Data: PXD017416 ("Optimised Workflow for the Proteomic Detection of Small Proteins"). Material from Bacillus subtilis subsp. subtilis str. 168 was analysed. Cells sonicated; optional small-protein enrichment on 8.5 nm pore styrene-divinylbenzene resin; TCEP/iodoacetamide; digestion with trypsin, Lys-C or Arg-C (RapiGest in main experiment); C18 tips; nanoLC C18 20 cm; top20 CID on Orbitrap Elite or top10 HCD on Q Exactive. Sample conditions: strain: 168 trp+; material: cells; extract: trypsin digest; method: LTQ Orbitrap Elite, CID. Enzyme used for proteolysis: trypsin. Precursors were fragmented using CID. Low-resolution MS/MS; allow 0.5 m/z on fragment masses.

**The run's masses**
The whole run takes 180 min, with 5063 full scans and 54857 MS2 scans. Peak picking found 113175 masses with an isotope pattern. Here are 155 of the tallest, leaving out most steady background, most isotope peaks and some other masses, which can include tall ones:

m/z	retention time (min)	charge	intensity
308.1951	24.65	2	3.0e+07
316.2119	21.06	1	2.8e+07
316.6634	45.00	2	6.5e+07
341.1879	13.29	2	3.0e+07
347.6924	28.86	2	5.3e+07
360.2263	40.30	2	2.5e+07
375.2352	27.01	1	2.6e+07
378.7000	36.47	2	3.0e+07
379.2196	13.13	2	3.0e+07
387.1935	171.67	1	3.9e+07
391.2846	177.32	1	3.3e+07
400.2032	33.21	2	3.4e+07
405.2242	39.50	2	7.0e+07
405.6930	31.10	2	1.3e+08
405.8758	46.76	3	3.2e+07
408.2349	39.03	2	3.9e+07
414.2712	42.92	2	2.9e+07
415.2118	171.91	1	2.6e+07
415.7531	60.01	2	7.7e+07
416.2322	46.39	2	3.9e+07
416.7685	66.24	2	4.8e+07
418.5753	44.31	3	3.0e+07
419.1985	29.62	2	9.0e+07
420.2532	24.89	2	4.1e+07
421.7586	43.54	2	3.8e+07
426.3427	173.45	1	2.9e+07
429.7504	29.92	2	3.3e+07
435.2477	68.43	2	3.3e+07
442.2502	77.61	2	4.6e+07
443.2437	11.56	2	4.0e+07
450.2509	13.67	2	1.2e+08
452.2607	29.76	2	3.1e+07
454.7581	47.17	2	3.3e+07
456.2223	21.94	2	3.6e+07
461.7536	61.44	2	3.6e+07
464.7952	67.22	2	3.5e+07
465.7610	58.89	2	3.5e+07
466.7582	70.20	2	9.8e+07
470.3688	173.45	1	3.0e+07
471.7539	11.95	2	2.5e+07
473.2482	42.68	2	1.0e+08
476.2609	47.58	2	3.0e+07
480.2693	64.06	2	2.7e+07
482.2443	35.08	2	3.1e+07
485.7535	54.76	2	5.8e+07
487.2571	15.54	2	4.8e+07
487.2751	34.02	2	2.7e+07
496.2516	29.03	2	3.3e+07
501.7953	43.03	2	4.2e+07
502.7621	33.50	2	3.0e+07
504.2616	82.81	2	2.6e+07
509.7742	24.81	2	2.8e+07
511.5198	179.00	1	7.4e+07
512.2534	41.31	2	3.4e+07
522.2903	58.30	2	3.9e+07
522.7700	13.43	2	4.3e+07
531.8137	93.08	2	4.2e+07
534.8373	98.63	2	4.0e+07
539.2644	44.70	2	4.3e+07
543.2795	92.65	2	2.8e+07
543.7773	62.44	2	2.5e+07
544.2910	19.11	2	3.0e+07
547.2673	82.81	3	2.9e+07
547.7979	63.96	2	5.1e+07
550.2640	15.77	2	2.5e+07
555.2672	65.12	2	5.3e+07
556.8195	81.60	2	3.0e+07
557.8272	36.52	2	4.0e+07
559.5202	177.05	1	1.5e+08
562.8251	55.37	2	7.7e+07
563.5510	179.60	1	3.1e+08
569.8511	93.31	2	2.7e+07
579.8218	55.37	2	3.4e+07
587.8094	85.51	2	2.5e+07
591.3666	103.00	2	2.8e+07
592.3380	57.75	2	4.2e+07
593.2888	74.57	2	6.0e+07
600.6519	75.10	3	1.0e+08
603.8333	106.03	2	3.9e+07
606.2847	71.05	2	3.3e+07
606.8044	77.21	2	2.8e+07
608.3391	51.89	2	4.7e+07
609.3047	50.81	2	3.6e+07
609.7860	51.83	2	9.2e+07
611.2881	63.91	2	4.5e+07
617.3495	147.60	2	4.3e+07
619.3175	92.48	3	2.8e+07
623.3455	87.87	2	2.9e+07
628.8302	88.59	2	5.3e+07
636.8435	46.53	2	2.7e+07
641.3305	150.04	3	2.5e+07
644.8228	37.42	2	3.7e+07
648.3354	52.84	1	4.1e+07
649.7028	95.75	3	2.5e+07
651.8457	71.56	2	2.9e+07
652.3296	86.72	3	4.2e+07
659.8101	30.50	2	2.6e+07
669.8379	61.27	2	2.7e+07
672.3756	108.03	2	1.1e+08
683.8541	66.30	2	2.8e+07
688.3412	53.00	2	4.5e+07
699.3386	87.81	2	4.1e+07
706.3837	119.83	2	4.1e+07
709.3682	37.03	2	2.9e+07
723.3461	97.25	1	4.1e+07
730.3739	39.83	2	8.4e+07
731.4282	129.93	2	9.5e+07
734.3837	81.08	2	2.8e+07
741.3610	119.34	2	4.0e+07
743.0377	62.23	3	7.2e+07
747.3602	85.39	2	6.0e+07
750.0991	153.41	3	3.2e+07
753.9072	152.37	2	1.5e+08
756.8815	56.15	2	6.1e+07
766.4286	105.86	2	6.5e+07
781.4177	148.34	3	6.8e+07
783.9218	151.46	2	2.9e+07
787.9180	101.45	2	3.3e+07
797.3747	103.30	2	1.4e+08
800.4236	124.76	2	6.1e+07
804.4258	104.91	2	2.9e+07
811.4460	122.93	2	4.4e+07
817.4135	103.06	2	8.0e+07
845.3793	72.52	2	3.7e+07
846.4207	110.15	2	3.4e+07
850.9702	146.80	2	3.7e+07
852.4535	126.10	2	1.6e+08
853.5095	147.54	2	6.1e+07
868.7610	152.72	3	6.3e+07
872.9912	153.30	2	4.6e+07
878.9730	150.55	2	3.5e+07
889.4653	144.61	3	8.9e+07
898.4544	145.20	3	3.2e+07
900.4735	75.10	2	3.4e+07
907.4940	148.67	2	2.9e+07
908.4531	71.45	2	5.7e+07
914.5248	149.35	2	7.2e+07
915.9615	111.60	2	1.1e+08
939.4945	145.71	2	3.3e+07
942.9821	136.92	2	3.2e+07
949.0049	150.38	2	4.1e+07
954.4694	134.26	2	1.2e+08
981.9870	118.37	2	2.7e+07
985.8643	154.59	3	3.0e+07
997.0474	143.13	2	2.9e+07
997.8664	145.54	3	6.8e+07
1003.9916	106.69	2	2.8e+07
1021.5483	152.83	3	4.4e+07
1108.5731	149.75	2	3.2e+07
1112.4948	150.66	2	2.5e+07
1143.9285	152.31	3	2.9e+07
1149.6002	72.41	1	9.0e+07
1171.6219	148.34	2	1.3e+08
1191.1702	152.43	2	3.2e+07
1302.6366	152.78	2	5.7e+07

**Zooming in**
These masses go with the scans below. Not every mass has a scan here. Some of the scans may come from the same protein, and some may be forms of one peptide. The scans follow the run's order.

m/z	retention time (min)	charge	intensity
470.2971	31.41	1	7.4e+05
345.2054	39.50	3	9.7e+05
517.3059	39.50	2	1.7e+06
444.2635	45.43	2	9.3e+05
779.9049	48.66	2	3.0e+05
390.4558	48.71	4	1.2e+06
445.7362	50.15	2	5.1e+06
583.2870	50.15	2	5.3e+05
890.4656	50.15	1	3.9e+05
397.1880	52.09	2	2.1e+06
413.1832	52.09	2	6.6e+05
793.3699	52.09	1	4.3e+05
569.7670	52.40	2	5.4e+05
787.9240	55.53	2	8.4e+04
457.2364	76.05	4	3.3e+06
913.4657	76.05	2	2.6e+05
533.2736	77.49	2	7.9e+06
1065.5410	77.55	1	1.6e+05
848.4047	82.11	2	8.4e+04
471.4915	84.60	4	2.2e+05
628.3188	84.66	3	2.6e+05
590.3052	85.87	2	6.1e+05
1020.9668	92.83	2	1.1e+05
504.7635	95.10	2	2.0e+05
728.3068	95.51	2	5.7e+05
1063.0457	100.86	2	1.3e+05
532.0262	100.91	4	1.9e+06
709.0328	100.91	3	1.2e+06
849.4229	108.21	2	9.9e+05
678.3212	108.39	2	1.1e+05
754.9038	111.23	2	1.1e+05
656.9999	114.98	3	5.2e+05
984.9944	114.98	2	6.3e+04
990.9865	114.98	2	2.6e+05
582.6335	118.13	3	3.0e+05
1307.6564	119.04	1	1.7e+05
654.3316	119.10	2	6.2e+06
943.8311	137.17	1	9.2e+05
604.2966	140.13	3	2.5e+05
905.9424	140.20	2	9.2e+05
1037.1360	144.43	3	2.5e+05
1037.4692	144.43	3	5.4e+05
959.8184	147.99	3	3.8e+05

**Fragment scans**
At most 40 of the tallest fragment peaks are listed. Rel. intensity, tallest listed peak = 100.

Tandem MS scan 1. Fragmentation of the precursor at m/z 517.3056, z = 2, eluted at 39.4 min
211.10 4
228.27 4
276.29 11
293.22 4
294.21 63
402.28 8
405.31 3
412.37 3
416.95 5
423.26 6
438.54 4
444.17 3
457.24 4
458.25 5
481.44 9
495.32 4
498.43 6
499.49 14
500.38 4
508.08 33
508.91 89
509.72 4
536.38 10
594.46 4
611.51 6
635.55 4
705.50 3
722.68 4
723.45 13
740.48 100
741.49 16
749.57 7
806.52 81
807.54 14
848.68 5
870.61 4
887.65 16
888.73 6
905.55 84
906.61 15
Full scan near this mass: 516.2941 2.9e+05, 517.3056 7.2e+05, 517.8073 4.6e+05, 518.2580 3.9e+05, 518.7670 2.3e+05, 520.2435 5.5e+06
Peak annotations:
740.48 b7
905.55 y8
806.52 y7
294.21 y2
508.08 precursor-H2O(2+)
741.49 b7+i
887.65 b8
906.61 y8+i
807.54 y7+i
723.45 b7-NH3
276.29 y2-H2O
536.38 y4
481.44 b5-NH3
749.57 y6
423.26 y3
611.51 b6
498.43 b5
888.73 b8+i
635.55 y5
870.61 b8-NH3
594.46 b6-NH3
211.10 b2-NH3
228.27 b2
405.31 y3-H2O
Sequence: KVGNVIEFK
Match confidence: very high

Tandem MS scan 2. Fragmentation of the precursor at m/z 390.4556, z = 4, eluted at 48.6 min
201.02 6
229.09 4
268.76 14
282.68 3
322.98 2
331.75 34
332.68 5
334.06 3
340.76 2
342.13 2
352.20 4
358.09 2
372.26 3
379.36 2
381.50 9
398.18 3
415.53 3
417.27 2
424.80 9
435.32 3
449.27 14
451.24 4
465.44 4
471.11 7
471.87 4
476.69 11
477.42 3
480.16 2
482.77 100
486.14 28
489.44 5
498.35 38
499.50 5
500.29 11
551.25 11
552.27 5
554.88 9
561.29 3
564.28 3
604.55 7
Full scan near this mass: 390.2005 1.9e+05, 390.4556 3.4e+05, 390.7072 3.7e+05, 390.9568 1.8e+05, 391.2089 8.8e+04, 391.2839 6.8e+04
Peak annotations:
482.77 y12(3+)
498.35 y8(2+)
331.75 y5(2+)
449.27 b8(2+) or y11(3+)
554.88 y9(2+)
424.80 y7(2+)
352.20 b3
451.24 b4
564.28 b5
561.29 y4
398.18 y3
Sequence: LTHVLFADTYNHK
Match confidence: very high

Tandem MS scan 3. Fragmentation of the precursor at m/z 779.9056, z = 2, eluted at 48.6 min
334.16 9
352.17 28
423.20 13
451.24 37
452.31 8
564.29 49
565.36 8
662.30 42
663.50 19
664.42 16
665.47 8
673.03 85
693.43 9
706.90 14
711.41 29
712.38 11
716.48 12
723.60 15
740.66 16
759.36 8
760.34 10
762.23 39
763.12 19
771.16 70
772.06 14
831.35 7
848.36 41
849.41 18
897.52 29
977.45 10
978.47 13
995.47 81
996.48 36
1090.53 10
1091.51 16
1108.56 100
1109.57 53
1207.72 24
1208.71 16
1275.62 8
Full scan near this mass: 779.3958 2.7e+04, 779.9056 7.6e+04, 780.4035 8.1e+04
The same neutral mass as scan 2, in a different charge state and at about the same time. The peaks in common include that scan's b3, b4 and b5.
Peak annotations:
1108.56 y9
673.03 y11(2+)
995.47 y8
771.16 precursor-H2O(2+)
1109.57 y9+i
564.29 b5
662.30 y5
848.36 y7
451.24 b4
996.48 y8+i
711.41 b6
897.52 b8
352.17 b3
1207.72 y10
663.50 y5+i
849.41 y7+i
1208.71 y10+i
1091.51 y9-NH3
723.60 y12(2+)
706.90 b12(2+)
978.47 y8-NH3
423.20 a4
712.38 b6+i
977.45 y8-H2O
760.34 y6-NH3
1090.53 y9-H2O
334.16 b3-H2O
693.43 b6-H2O
565.36 b5+i
452.31 b4+i
759.36 y6-H2O
1275.62 b11
831.35 y7-NH3
Sequence: LTHVLFADTYNHK
Match confidence: very high

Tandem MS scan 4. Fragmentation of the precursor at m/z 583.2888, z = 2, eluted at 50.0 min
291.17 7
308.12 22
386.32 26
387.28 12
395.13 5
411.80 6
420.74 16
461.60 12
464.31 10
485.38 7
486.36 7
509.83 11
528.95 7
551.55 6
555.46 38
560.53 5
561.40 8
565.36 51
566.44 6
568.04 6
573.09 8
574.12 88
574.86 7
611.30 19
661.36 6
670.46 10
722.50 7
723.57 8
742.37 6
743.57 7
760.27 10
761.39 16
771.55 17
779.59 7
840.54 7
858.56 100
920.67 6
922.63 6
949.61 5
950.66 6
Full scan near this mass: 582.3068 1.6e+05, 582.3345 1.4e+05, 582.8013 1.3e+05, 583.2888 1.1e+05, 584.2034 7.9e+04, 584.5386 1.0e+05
Peak annotations:
858.56 y8
574.12 precursor-H2O(2+)
555.46 y5
386.32 y7(2+)
308.12 b2
611.30 b5
771.55 y7
509.83 y9(2+)
670.46 y6
291.17 b2-NH3
840.54 y8-H2O
395.13 b3
Sequence: FC[+57.0215]STDPVIAR
Match confidence: very high

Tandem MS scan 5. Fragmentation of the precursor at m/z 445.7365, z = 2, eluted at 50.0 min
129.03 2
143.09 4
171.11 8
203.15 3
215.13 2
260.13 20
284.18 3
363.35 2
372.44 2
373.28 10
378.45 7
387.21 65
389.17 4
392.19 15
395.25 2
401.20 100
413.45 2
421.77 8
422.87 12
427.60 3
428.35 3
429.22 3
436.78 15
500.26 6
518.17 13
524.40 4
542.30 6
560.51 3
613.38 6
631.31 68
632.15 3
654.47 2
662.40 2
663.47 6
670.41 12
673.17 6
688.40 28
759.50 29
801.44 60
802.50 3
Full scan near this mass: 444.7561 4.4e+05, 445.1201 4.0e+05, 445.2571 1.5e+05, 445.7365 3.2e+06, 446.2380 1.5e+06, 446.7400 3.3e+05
Peak annotations:
401.20 b7(2+)
631.31 y6
801.44 b7
759.50 y7
688.40 b6
260.13 y3 or b2
436.78 precursor-H2O(2+)
392.19 b7-H2O(2+)
518.17 b4
670.41 b6-H2O
373.28 y4
500.26 b4-H2O
389.17 b3
203.15 y2
632.15 y6+i
802.50 b7+i
Sequence: MKEELGLA
Match confidence: very high

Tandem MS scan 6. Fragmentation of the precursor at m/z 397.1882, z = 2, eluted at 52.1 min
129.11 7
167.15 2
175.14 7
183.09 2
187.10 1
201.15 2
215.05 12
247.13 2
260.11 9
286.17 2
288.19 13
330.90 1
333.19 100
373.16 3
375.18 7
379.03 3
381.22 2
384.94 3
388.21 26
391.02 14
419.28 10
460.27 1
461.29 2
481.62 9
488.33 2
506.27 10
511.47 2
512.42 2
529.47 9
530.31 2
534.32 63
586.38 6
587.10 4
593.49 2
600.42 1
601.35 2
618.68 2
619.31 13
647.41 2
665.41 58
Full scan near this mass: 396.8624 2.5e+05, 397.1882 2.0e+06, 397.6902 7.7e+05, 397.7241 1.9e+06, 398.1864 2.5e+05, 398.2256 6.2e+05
Peak annotations:
333.19 y5(2+)
534.32 y4
665.41 y5
388.21 precursor-H2O(2+)
288.19 y2
619.31 b6
419.28 y3
506.27 b5
260.11 b3
175.14 y1
375.18 b4
129.11 b2
488.33 b5-H2O
Sequence: GAMDMIR
Match confidence: very high

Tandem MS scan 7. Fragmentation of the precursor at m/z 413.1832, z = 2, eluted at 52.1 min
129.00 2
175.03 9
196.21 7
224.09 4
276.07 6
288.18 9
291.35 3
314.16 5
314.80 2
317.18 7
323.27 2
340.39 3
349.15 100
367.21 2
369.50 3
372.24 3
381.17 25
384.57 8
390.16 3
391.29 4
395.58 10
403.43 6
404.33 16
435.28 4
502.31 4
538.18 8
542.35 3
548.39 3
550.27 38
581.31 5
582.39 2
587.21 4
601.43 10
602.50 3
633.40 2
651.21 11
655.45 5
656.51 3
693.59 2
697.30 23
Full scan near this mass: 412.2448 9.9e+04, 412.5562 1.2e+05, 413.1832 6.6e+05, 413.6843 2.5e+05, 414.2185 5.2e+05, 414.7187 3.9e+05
Relative to scan 6, this peptide measures about 31.99 Da heavier. Recurring here: scan 6's b2, y1 and y2. Moved by the same mass, divided by the ion's charge: that scan's b5 to 538.18, b6 to 651.21, y5 to 697.30, y5(2+) to 349.15.
Peak annotations:
349.15 y5(2+)
550.27 y4
697.30 y5
404.33 precursor-H2O(2+)
651.21 b6
288.18 y2
175.03 y1
384.57 y6(2+)
538.18 b5
276.07 b3
435.28 y3
129.00 b2
Sequence: GAM[+15.9949]DM[+15.9949]IR
Match confidence: very high

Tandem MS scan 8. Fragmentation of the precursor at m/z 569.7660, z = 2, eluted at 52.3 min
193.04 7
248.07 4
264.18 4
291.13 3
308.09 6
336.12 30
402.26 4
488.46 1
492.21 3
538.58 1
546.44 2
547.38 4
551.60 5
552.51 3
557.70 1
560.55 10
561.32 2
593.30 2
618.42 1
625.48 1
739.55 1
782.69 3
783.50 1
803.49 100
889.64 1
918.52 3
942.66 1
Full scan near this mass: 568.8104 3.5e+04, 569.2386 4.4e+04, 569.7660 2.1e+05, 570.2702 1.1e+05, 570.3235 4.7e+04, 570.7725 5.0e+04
Peak annotations:
803.49 y7
336.12 b2
560.55 precursor-H2O(2+)
193.04 a1
308.09 a2
402.26 y7(2+)
918.52 y8
492.21 y4
593.30 y5
Sequence: [+57.0215]-YDPLTSEEK
Match confidence: moderate

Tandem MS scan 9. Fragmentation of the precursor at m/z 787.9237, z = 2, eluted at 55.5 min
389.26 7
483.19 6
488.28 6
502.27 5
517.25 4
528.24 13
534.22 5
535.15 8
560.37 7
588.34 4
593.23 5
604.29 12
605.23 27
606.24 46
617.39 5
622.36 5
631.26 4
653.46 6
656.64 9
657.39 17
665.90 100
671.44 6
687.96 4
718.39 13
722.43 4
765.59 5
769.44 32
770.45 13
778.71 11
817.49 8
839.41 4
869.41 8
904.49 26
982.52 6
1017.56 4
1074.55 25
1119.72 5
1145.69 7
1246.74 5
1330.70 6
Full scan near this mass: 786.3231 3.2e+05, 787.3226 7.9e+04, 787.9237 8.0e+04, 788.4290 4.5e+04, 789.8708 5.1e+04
Peak annotations:
904.49 y8
1074.55 y10
718.39 y6
778.71 precursor-H2O(2+)
817.49 y7
389.26 y3
1145.69 y11
671.44 b7
483.19 b5-H2O
653.46 b7-H2O
488.28 y4
1246.74 y12
617.39 y5
1017.56 y9
839.41 b9-H2O
687.96 y13(2+)
722.43 y14-H2O(2+)
Sequence: LSQTAGLSVTEVNQK
Match confidence: very high

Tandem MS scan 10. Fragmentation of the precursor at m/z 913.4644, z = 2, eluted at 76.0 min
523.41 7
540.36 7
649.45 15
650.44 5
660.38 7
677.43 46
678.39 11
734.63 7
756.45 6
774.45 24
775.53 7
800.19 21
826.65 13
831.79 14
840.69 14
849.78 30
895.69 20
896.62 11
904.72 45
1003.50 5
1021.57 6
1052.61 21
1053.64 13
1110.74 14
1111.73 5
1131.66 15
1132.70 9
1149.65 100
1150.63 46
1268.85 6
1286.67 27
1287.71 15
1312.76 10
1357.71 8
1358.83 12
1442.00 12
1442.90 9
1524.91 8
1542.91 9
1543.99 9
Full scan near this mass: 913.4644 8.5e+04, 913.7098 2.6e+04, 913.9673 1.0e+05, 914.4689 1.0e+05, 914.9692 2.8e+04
Peak annotations:
1149.65 y9
677.43 b6
1150.63 y9+i
904.72 precursor-H2O(2+)
1286.67 y10
774.45 y6
1052.61 y8 or b9
800.19 y13(2+)
1131.66 y9-H2O
649.45 a6
1287.71 y10+i
840.69 b14(2+)
678.39 b6+i
1312.76 b11
1542.91 b13
1543.99 b13+i
1132.70 y9-H2O+i
1524.91 b13-H2O
1357.71 y11
540.36 b5
734.63 y12-H2O(2+)
660.38 b6-NH3
523.41 b5-NH3
775.53 y6+i
1268.85 y10-H2O
Sequence: LNLQAHPYDFIETHK
Match confidence: very high

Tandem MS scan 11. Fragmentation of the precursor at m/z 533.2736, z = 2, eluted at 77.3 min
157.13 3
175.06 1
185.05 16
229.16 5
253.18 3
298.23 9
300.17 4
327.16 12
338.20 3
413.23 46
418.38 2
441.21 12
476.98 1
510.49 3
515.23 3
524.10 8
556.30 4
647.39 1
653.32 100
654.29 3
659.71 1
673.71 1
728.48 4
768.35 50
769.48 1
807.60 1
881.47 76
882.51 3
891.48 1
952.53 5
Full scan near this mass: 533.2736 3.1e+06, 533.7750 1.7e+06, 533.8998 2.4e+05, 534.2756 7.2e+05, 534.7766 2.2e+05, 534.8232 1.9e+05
Peak annotations:
653.32 y5
881.47 y7
768.35 y6
413.23 b4
185.05 b2
441.21 y7(2+)
327.16 y5(2+)
298.23 b3
952.53 y8
728.48 b7
556.30 y4
510.49 b5
654.29 y5+i
882.51 y7+i
338.20 y2
769.48 y6+i
891.48 b8
175.06 y1
Sequence: LALDPSMYR
Match confidence: very high

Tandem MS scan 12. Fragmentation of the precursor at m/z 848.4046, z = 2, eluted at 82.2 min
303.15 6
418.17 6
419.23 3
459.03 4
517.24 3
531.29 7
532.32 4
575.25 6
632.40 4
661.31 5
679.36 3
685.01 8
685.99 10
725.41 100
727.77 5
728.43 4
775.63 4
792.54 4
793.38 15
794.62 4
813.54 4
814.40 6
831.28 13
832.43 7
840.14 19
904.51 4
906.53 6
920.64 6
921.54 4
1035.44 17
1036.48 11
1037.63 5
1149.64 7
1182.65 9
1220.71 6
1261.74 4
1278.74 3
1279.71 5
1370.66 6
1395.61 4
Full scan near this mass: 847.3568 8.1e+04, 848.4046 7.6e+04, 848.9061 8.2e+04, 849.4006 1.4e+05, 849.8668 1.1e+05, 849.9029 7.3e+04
Peak annotations:
840.14 precursor-NH3(2+)
1035.44 y8
1036.48 y8+i
531.29 y4
303.15 y2
418.17 y3
661.31 b6
792.54 y6
632.40 y5
904.51 b8
Sequence: EIYAALDQC[+57.0215]TIDQR
Match confidence: very high

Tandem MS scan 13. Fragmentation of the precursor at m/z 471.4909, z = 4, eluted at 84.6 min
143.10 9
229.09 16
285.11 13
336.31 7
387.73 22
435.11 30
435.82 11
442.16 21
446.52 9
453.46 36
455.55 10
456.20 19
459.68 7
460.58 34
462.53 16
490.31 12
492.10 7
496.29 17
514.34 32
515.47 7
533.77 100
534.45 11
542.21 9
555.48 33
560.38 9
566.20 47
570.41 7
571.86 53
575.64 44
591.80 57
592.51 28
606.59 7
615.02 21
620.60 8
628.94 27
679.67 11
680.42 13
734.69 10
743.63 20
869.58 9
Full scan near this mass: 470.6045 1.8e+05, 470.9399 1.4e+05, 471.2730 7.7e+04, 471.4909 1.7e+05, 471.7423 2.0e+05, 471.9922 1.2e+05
Peak annotations:
533.77 y13(3+)
571.86 y14(3+)
575.64 y9(2+)
453.46 y11(3+)
555.48 b9(2+)
514.34 y4
628.94 b10(2+)
387.73 y6(2+)
743.63 y12(2+)
496.29 y4-H2O or y12(3+)
285.11 b2
679.67 y11(2+)
515.47 y4+i
Sequence: [+57.0215]-LNLQAHPYDFIETHK
Match confidence: moderate

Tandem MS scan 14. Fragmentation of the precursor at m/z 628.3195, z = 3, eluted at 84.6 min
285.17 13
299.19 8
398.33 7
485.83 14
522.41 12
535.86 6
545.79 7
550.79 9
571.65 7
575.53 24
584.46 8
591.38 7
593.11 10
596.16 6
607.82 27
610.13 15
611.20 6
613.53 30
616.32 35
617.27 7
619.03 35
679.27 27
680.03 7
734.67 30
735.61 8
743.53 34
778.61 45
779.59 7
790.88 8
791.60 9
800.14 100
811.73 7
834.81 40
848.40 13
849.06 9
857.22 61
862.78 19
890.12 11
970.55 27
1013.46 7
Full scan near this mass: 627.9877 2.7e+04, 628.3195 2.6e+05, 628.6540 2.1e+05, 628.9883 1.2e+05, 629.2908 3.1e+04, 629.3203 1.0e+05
Peak annotations:
800.14 y13(2+)
857.22 y14(2+)
743.53 y12(2+)
679.27 y11(2+)
575.53 y9(2+)
285.17 b2
848.40 y14-NH3(2+) or y14-H2O(2+)
791.60 b13-H2O(2+) or y13-NH3(2+)
790.88 y13-H2O(2+)
571.65 y14(3+)
398.33 b3
Sequence: [+57.0215]-LNLQAHPYDFIETHK
Match confidence: very low

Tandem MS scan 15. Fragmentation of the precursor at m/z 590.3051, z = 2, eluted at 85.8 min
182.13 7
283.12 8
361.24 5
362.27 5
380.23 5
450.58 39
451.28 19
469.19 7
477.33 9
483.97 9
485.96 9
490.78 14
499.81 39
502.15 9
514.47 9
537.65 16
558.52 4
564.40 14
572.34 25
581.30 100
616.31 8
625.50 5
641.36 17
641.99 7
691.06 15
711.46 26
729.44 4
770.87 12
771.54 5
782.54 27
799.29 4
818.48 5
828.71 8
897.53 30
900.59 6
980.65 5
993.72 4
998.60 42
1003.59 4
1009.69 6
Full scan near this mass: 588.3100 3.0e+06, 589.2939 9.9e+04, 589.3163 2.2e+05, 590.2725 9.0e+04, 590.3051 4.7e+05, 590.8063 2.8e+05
Against scan 2, this peptide measures about 379.20 Da lighter. Shared peaks include scan 2's b4 and b5. Shifted by that mass: scan 2's y4 to 182.13 (y1 here).
Peak annotations:
581.30 precursor-H2O(2+)
998.60 b9
499.81 b9(2+)
897.53 b8
782.54 b7
711.46 b6
451.28 b4
564.40 b5
283.12 y2
616.31 y5
182.13 y1
469.19 y4
980.65 b9-H2O
380.23 y3-H2O
729.44 y6
Sequence: LTHVLFADTY
Match confidence: very high

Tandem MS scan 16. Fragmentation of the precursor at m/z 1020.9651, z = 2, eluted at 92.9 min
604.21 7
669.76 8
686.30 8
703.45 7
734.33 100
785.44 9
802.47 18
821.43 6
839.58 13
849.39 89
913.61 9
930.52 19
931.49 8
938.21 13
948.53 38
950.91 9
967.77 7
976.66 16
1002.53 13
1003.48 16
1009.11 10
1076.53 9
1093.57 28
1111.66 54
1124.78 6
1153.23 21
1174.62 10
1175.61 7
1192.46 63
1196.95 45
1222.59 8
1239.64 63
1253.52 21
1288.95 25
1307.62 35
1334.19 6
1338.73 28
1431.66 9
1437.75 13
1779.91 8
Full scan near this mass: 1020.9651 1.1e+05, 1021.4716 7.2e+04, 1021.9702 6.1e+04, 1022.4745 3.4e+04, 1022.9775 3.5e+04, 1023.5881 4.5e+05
Peak annotations:
734.33 y6
849.39 y7
1192.46 b11
1239.64 y10
1111.66 y9
948.53 y8
1307.62 b12
1093.57 b10
1338.73 y11
930.52 b9
802.47 b8
1437.75 y12
1174.62 b11-H2O
785.44 b8-NH3
1076.53 b10-NH3
686.30 b7-NH3
1222.59 y10-NH3
669.76 y11(2+)
1779.91 b16
703.45 b7
604.21 b6
Sequence: NASSDEVVQYVDPNNFSR
Match confidence: high

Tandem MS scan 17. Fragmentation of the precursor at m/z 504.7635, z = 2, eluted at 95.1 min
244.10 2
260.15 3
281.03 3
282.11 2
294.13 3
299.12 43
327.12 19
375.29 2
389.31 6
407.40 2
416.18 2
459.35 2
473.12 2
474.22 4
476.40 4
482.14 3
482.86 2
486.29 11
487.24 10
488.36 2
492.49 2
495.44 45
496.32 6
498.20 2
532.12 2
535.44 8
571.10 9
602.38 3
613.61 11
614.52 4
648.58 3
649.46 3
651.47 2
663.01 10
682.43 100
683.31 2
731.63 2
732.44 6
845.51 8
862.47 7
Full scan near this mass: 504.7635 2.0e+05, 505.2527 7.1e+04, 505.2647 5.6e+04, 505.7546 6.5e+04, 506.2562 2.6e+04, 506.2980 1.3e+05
Peak annotations:
682.43 y5
495.44 precursor-H2O(2+)
299.12 a2
327.12 b2
845.51 y6
535.44 y4
862.47 b6
732.44 b5-NH3
389.31 y3-H2O
474.22 b3
260.15 y2
602.38 b4
407.40 y3
683.31 y5+i
Sequence: YYFQFLK
Match confidence: very high

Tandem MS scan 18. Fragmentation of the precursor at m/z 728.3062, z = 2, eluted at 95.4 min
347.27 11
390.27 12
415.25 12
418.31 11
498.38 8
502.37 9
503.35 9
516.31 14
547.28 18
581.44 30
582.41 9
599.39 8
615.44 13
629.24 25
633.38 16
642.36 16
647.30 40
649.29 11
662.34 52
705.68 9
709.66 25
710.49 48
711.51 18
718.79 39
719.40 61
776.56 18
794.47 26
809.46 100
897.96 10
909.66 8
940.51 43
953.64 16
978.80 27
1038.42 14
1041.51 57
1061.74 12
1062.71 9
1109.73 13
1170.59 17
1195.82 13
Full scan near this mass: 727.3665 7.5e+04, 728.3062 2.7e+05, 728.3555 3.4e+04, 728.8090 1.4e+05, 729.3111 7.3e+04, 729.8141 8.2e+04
Peak annotations:
809.46 y7
719.40 precursor-H2O(2+)
1041.51 y9
662.34 y6
940.51 y8
647.30 b6
794.47 b7
629.24 b6-H2O
547.28 y5
1170.59 y10
642.36 y11(2+)
1038.42 b9
516.31 b5
415.25 b4
418.31 y4
347.27 y3
498.38 b5-H2O
Sequence: GDIETMFDEAGDR
Match confidence: very high

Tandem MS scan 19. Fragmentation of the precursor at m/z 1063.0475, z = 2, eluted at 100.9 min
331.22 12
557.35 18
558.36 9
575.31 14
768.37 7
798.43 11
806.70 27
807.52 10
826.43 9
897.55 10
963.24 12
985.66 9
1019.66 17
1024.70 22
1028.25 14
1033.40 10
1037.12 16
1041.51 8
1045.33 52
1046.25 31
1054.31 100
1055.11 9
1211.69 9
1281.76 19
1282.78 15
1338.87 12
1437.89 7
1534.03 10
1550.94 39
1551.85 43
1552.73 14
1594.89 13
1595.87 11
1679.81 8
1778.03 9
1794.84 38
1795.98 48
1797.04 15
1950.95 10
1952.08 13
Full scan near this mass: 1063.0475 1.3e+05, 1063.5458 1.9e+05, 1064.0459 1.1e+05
Peak annotations:
1054.31 precursor-H2O(2+)
1795.98 b16+i
1551.85 b14+i
1550.94 b14
1794.84 b16
806.70 y13(2+)
1024.70 b9
1281.76 b11
557.35 y4-H2O
1282.78 b11+i
575.31 y4
1594.89 y13-NH3
1952.08 b17+i
963.24 y16(2+)
1338.87 b12
331.22 y2
1595.87 y13-NH3+i
1950.95 b17
897.55 y8-H2O
826.43 y7-H2O
1679.81 b15
Sequence: LSSLLPLYHWAGPDEDRR
Match confidence: very high

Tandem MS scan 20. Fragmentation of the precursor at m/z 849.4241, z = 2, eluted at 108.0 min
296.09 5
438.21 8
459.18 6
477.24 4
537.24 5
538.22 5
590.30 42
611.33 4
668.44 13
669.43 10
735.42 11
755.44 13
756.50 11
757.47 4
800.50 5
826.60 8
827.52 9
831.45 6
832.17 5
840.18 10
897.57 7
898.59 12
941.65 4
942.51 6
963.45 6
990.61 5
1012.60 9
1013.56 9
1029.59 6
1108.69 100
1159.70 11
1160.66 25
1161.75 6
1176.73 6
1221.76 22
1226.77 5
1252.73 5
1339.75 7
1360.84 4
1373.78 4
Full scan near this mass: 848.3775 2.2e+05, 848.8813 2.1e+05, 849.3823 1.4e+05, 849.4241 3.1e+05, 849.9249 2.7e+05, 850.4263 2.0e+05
Peak annotations:
1108.69 y10
590.30 b5
1221.76 y11
898.59 y8
735.42 y7
840.18 precursor-H2O(2+)
963.45 b8
1176.73 b11-H2O
459.18 b4-H2O
296.09 b3-H2O
800.50 b7
611.33 y11(2+)
477.24 b4
Sequence: DPTYLPIYGSSELSR
Match confidence: moderate

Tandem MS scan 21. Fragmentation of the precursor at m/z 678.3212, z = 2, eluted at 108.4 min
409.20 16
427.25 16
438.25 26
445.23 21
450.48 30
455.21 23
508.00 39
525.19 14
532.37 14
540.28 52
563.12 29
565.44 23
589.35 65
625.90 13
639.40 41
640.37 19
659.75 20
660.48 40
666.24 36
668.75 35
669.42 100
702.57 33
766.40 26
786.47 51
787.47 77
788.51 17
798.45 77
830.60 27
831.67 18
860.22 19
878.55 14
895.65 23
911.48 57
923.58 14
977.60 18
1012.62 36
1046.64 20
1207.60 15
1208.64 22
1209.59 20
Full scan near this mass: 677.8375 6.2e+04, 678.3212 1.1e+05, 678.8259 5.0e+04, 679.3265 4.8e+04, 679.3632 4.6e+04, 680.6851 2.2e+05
Peak annotations:
798.45 y6
911.48 y7
540.28 y4
1012.62 y8
445.23 b4
1209.59 b10
1046.64 b9
427.25 b4-H2O
409.20 y3
Sequence: DDLTLEEMVYK
Match confidence: very high

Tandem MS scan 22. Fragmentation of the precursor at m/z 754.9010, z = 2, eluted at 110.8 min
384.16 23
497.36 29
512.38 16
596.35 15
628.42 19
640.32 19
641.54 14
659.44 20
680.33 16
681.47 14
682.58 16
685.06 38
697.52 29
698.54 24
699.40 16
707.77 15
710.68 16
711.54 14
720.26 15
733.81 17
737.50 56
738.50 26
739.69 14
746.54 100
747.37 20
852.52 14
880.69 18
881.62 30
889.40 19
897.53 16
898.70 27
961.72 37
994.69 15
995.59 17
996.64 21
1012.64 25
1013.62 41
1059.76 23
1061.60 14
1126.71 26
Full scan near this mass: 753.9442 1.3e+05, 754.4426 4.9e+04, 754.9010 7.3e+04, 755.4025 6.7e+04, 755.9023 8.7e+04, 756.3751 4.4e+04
Peak annotations:
497.36 b4 or y4
697.52 y6
1012.64 y9 or b9
384.16 b3
897.53 y8
994.69 b9-H2O or y9-H2O
596.35 y5
Sequence: [+26.0157]-DLELDSLTVVNHK
Match confidence: moderate

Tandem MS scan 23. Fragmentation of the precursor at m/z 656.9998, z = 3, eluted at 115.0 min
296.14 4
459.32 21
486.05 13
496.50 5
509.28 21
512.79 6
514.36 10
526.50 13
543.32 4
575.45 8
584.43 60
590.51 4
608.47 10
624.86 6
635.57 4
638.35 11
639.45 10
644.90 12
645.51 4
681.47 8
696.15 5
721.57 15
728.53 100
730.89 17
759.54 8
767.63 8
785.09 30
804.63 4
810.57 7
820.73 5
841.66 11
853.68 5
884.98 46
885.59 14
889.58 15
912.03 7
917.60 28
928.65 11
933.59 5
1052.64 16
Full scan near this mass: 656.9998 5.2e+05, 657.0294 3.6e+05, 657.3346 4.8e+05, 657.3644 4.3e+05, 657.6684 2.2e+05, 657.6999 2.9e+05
Peak annotations:
728.53 y12(2+)
584.43 y15-H2O(3+)
884.98 y15(2+)
785.09 y13(2+)
486.05 y12(3+)
928.65 y16(2+)
841.66 y14(2+)
514.36 b5
759.54 y7
512.79 b9(2+)
590.51 y15(3+)
Sequence: LSSLLPLYHWAGPDEDR
Match confidence: high

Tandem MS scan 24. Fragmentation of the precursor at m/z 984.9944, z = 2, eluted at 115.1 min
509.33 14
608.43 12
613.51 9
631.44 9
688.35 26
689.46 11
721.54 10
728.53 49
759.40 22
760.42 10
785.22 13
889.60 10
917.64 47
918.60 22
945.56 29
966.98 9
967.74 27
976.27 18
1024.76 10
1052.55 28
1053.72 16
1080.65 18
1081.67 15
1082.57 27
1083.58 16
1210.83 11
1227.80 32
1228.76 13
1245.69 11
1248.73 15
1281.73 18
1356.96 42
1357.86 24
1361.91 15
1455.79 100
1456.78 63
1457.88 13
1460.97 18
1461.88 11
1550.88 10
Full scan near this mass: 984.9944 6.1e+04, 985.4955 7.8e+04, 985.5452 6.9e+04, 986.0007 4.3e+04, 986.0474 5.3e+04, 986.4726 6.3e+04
Same neutral mass as scan 23, in a different charge state and at about the same time. Shared peaks include that scan's y7, y12(2+) and y13(2+).
Peak annotations:
1455.79 y12
1456.78 y12+i
728.53 y12(2+)
945.56 y8
1082.57 y9
688.35 y6
759.40 y7
976.27 precursor-H2O(2+)
1281.73 b11
1083.58 y9+i
785.22 y13(2+)
1210.83 b10
1245.69 y10
689.46 y6+i
760.42 y7+i
1024.76 b9
1550.88 b14
631.44 y5
Sequence: LSSLLPLYHWAGPDEDR
Match confidence: very high

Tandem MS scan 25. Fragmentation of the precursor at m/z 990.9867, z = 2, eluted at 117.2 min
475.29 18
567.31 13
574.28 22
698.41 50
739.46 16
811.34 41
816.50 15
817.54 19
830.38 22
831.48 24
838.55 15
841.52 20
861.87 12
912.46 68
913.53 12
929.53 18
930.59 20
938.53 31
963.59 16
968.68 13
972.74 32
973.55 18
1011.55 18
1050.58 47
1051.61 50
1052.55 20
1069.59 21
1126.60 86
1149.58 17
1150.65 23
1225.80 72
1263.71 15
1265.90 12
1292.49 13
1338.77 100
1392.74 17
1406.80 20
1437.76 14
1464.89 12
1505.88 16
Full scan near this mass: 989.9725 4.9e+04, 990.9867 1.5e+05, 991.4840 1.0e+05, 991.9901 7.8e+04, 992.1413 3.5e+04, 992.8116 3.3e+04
Peak annotations:
1338.77 y11
1126.60 y9
1225.80 y10
912.46 y7
1051.61 b10-H2O
698.41 y5
811.34 y6
1069.59 b10
1011.55 y8
739.46 b7-NH3
838.55 b8-NH3
1437.76 y12
567.31 y4
913.53 y7+i
Sequence: VNENSVIVDVTIMDNYR
Match confidence: very high

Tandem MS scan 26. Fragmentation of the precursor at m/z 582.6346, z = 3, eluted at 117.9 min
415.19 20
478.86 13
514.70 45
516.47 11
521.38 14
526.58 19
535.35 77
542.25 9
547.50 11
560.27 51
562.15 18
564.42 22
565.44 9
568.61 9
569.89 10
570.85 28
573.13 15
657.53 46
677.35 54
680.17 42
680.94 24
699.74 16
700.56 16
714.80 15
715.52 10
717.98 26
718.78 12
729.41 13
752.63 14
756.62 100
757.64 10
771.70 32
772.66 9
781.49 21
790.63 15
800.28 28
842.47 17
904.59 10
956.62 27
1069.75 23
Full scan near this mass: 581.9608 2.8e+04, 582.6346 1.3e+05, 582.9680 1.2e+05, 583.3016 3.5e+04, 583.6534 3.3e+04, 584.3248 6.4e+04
Peak annotations:
535.35 b9(2+)
677.35 y6
657.53 b11-H2O(2+)
956.62 b8
1069.75 b9
781.49 y13(2+)
415.19 y4
842.47 b7
790.63 y7
478.86 b8(2+)
729.41 b6
904.59 y8
Sequence: ALDKDWINLVYSTAH
Match confidence: high

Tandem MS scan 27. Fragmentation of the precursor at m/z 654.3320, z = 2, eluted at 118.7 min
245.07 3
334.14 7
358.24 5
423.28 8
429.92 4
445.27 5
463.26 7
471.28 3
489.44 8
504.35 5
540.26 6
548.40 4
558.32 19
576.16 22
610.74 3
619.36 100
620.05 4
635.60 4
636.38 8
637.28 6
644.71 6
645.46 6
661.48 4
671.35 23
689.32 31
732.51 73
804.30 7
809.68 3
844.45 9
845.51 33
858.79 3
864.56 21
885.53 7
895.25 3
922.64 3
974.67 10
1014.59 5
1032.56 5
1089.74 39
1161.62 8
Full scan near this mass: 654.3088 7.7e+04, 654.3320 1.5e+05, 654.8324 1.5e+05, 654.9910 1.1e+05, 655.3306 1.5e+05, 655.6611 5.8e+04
Peak annotations:
619.36 y5
732.51 y6
1089.74 y9
845.51 y7
689.32 b6
671.35 b6-H2O
576.16 b5
558.32 b5-H2O
974.67 y8
1161.62 b10
423.28 y3
463.26 b4
885.53 b8
334.14 b3
645.46 precursor-H2O(2+)
504.35 y4-H2O
1014.59 b9-H2O
445.27 b4-H2O
1032.56 b9
661.48 a6
Sequence: SMDELLPVFEK
Match confidence: very high

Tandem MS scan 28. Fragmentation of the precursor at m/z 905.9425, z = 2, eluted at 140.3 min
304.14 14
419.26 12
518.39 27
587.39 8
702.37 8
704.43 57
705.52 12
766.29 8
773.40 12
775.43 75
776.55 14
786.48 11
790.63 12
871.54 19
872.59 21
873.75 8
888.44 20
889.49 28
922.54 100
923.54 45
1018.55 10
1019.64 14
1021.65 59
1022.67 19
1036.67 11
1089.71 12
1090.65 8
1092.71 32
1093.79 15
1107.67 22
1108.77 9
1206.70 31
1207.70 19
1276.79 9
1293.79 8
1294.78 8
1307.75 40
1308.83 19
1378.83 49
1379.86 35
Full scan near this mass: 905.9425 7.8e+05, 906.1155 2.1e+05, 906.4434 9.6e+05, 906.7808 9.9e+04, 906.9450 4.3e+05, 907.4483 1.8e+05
Peak annotations:
922.54 y7
775.43 y6
1021.65 y8
704.43 y5
1378.83 y12
923.54 y7+i
1307.75 y11
1379.86 y12+i
1092.71 y9
1206.70 y10
889.49 b9
518.39 y4
1107.67 b11
872.59 b9-NH3
1308.83 y11+i
871.54 b9-H2O
1207.70 y10+i
1022.67 y8+i
1093.79 y9+i
1019.64 b10-NH3
304.14 y2
776.55 y6+i
773.40 b8-NH3
705.52 y5+i
419.26 y3
1089.71 b11-H2O
1036.67 b10
1018.55 b10-H2O
1276.79 b12-NH3
1108.77 b11+i
1294.78 b12+i
1293.79 b12
873.75 b9-NH3+i
587.39 b6-H2O
702.37 b7-NH3
Sequence: FDGIATNAVFAWVDER
Match confidence: very high

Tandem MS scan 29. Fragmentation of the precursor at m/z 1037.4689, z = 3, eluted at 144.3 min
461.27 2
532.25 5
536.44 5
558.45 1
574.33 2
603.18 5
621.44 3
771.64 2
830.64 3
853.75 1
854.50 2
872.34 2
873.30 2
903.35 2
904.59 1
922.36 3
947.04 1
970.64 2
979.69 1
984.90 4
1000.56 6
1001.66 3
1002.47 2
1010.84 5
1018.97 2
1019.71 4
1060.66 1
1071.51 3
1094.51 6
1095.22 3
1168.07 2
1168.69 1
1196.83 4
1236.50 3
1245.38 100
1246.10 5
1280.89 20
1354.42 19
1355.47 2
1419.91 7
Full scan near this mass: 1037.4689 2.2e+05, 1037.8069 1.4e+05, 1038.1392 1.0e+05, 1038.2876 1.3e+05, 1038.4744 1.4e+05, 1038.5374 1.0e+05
Peak annotations:
1245.38 y22(2+)
1280.89 y23(2+)
1354.42 y24(2+)
1419.91 y25(2+)
1094.51 y19(2+)
1000.56 y8
603.18 b6-H2O
532.25 b5-H2O
536.44 y9(2+)
1196.83 y21(2+)
830.64 y22(3+)
1071.51 y9
1001.66 y8+i
922.36 b9
1168.07 y20(2+)
903.35 y7
Sequence: ASIMFAPGFGC[+57.0215]DQSVWNAVAPAFEEDHR isolated at M+1
Match confidence: high

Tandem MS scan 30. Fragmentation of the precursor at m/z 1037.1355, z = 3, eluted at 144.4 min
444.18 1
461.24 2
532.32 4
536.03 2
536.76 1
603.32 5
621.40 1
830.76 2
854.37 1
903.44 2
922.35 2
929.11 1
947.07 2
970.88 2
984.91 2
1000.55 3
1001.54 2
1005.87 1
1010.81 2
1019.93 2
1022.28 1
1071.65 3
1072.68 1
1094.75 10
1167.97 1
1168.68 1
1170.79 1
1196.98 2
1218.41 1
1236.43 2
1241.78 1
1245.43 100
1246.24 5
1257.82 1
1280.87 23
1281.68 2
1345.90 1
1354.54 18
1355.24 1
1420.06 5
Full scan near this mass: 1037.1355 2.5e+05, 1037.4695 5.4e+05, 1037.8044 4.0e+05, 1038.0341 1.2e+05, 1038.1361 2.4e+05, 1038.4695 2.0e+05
Peak annotations:
1245.43 y22(2+)
1280.87 y23(2+)
1354.54 y24(2+) or a13
1094.75 y19(2+)
603.32 b6-H2O
1420.06 y25(2+)
532.32 b5-H2O
1000.55 y8
1071.65 y9
947.07 y25(3+)
830.76 y22(3+)
903.44 y7
1001.54 y8+i
1072.68 y9+i
Sequence: ASIMFAPGFGC[+57.0215]DQSVWNAVAPAFEEDHR
Match confidence: high

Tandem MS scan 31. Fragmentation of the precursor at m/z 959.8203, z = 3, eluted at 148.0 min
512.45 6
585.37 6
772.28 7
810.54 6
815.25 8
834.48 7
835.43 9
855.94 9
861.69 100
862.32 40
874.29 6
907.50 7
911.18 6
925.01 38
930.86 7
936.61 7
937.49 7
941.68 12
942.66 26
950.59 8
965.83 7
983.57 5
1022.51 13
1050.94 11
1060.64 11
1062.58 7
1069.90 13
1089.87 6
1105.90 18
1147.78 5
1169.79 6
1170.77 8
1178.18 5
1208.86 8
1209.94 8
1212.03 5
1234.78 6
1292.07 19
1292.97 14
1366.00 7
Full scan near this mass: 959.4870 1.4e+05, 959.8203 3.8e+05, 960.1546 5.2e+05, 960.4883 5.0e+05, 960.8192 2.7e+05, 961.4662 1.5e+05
Peak annotations: none
Sequence: no confident match

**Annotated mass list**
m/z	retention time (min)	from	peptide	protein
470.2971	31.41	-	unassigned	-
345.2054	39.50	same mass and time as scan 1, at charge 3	KVGNVIEFK	ykvS
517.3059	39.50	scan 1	KVGNVIEFK	ykvS
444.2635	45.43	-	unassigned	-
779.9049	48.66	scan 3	LTHVLFADTYNHK	iolH
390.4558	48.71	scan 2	LTHVLFADTYNHK	iolH
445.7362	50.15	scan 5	MKEELGLA	iolH
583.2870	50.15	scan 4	FC[+57.0215]STDPVIAR	rsbQ
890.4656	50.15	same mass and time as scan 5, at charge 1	MKEELGLA	iolH
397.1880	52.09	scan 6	GAMDMIR	iolH
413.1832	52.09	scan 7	GAM[+15.9949]DM[+15.9949]IR	iolH
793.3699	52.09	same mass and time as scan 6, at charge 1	GAMDMIR	iolH
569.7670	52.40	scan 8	[+57.0215]-YDPLTSEEK (uncertain)	iolH, if the peptide is right
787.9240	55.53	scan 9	LSQTAGLSVTEVNQK	lytD
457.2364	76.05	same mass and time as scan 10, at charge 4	LNLQAHPYDFIETHK	iolH
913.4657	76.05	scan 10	LNLQAHPYDFIETHK	iolH
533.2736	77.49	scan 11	LALDPSMYR	iolH
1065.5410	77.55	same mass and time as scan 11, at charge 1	LALDPSMYR	iolH
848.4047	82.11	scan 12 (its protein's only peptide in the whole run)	EIYAALDQC[+57.0215]TIDQR	sigX (rests on one peptide)
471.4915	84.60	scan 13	[+57.0215]-LNLQAHPYDFIETHK (uncertain)	iolH, if the peptide is right
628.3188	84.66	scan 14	[+57.0215]-LNLQAHPYDFIETHK (only a guess)	iolH, if the peptide is right
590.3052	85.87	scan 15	LTHVLFADTY	iolH
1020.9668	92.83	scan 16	NASSDEVVQYVDPNNFSR	lytD
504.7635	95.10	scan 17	YYFQFLK	lytD
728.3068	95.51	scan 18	GDIETMFDEAGDR	iolH
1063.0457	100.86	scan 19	LSSLLPLYHWAGPDEDRR	iolH
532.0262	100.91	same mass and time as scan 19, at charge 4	LSSLLPLYHWAGPDEDRR	iolH
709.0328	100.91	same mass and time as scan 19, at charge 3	LSSLLPLYHWAGPDEDRR	iolH
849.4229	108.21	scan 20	DPTYLPIYGSSELSR (uncertain)	-
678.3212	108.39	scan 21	DDLTLEEMVYK	iolH
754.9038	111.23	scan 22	[+26.0157]-DLELDSLTVVNHK (uncertain)	ykvS, if the peptide is right
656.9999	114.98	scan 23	LSSLLPLYHWAGPDEDR	iolH
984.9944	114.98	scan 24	LSSLLPLYHWAGPDEDR	iolH
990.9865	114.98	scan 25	VNENSVIVDVTIMDNYR	ykvS
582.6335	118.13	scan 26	ALDKDWINLVYSTAH	iolH
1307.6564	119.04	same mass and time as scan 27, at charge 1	SMDELLPVFEK	iolH
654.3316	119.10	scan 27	SMDELLPVFEK	iolH
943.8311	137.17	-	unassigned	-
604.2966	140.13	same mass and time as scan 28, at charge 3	FDGIATNAVFAWVDER	iolH
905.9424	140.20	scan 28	FDGIATNAVFAWVDER	iolH
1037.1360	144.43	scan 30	ASIMFAPGFGC[+57.0215]DQSVWNAVAPAFEEDHR	rsbQ
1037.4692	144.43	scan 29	ASIMFAPGFGC[+57.0215]DQSVWNAVAPAFEEDHR isolated at M+1	rsbQ
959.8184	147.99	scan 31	unassigned	-

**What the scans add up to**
- Scans 1 and 25: 2 peptides of Uncharacterized protein YkvS (ykvS, O31684). These scans cover residues 5-13 and 23-39 of its 61 residues. Scan 22 may belong here too.
- Scans 2, 3, 5, 6, 7, 10, 11, 15, 18, 19, 21, 23, 24, 26, 27 and 28: 13 peptides of Protein IolH (iolH, P42418). These scans cover residues 3-22, 67-84, 127-137, 142-178, 187-212, 255-270 and 282-289 of its 289 residues. Scans 8, 13 and 14 may belong here too.
- Scans 4, 29 and 30: 2 peptides of Sigma factor SigB regulation protein RsbQ (rsbQ, O07015). These scans cover residues 19-46 and 180-189 of its 269 residues.
- Scans 9, 16 and 17: 3 peptides of Beta-N-acetylglucosaminidase (lytD, P39848). These scans cover residues 681-698 and 702-723 of its 880 residues.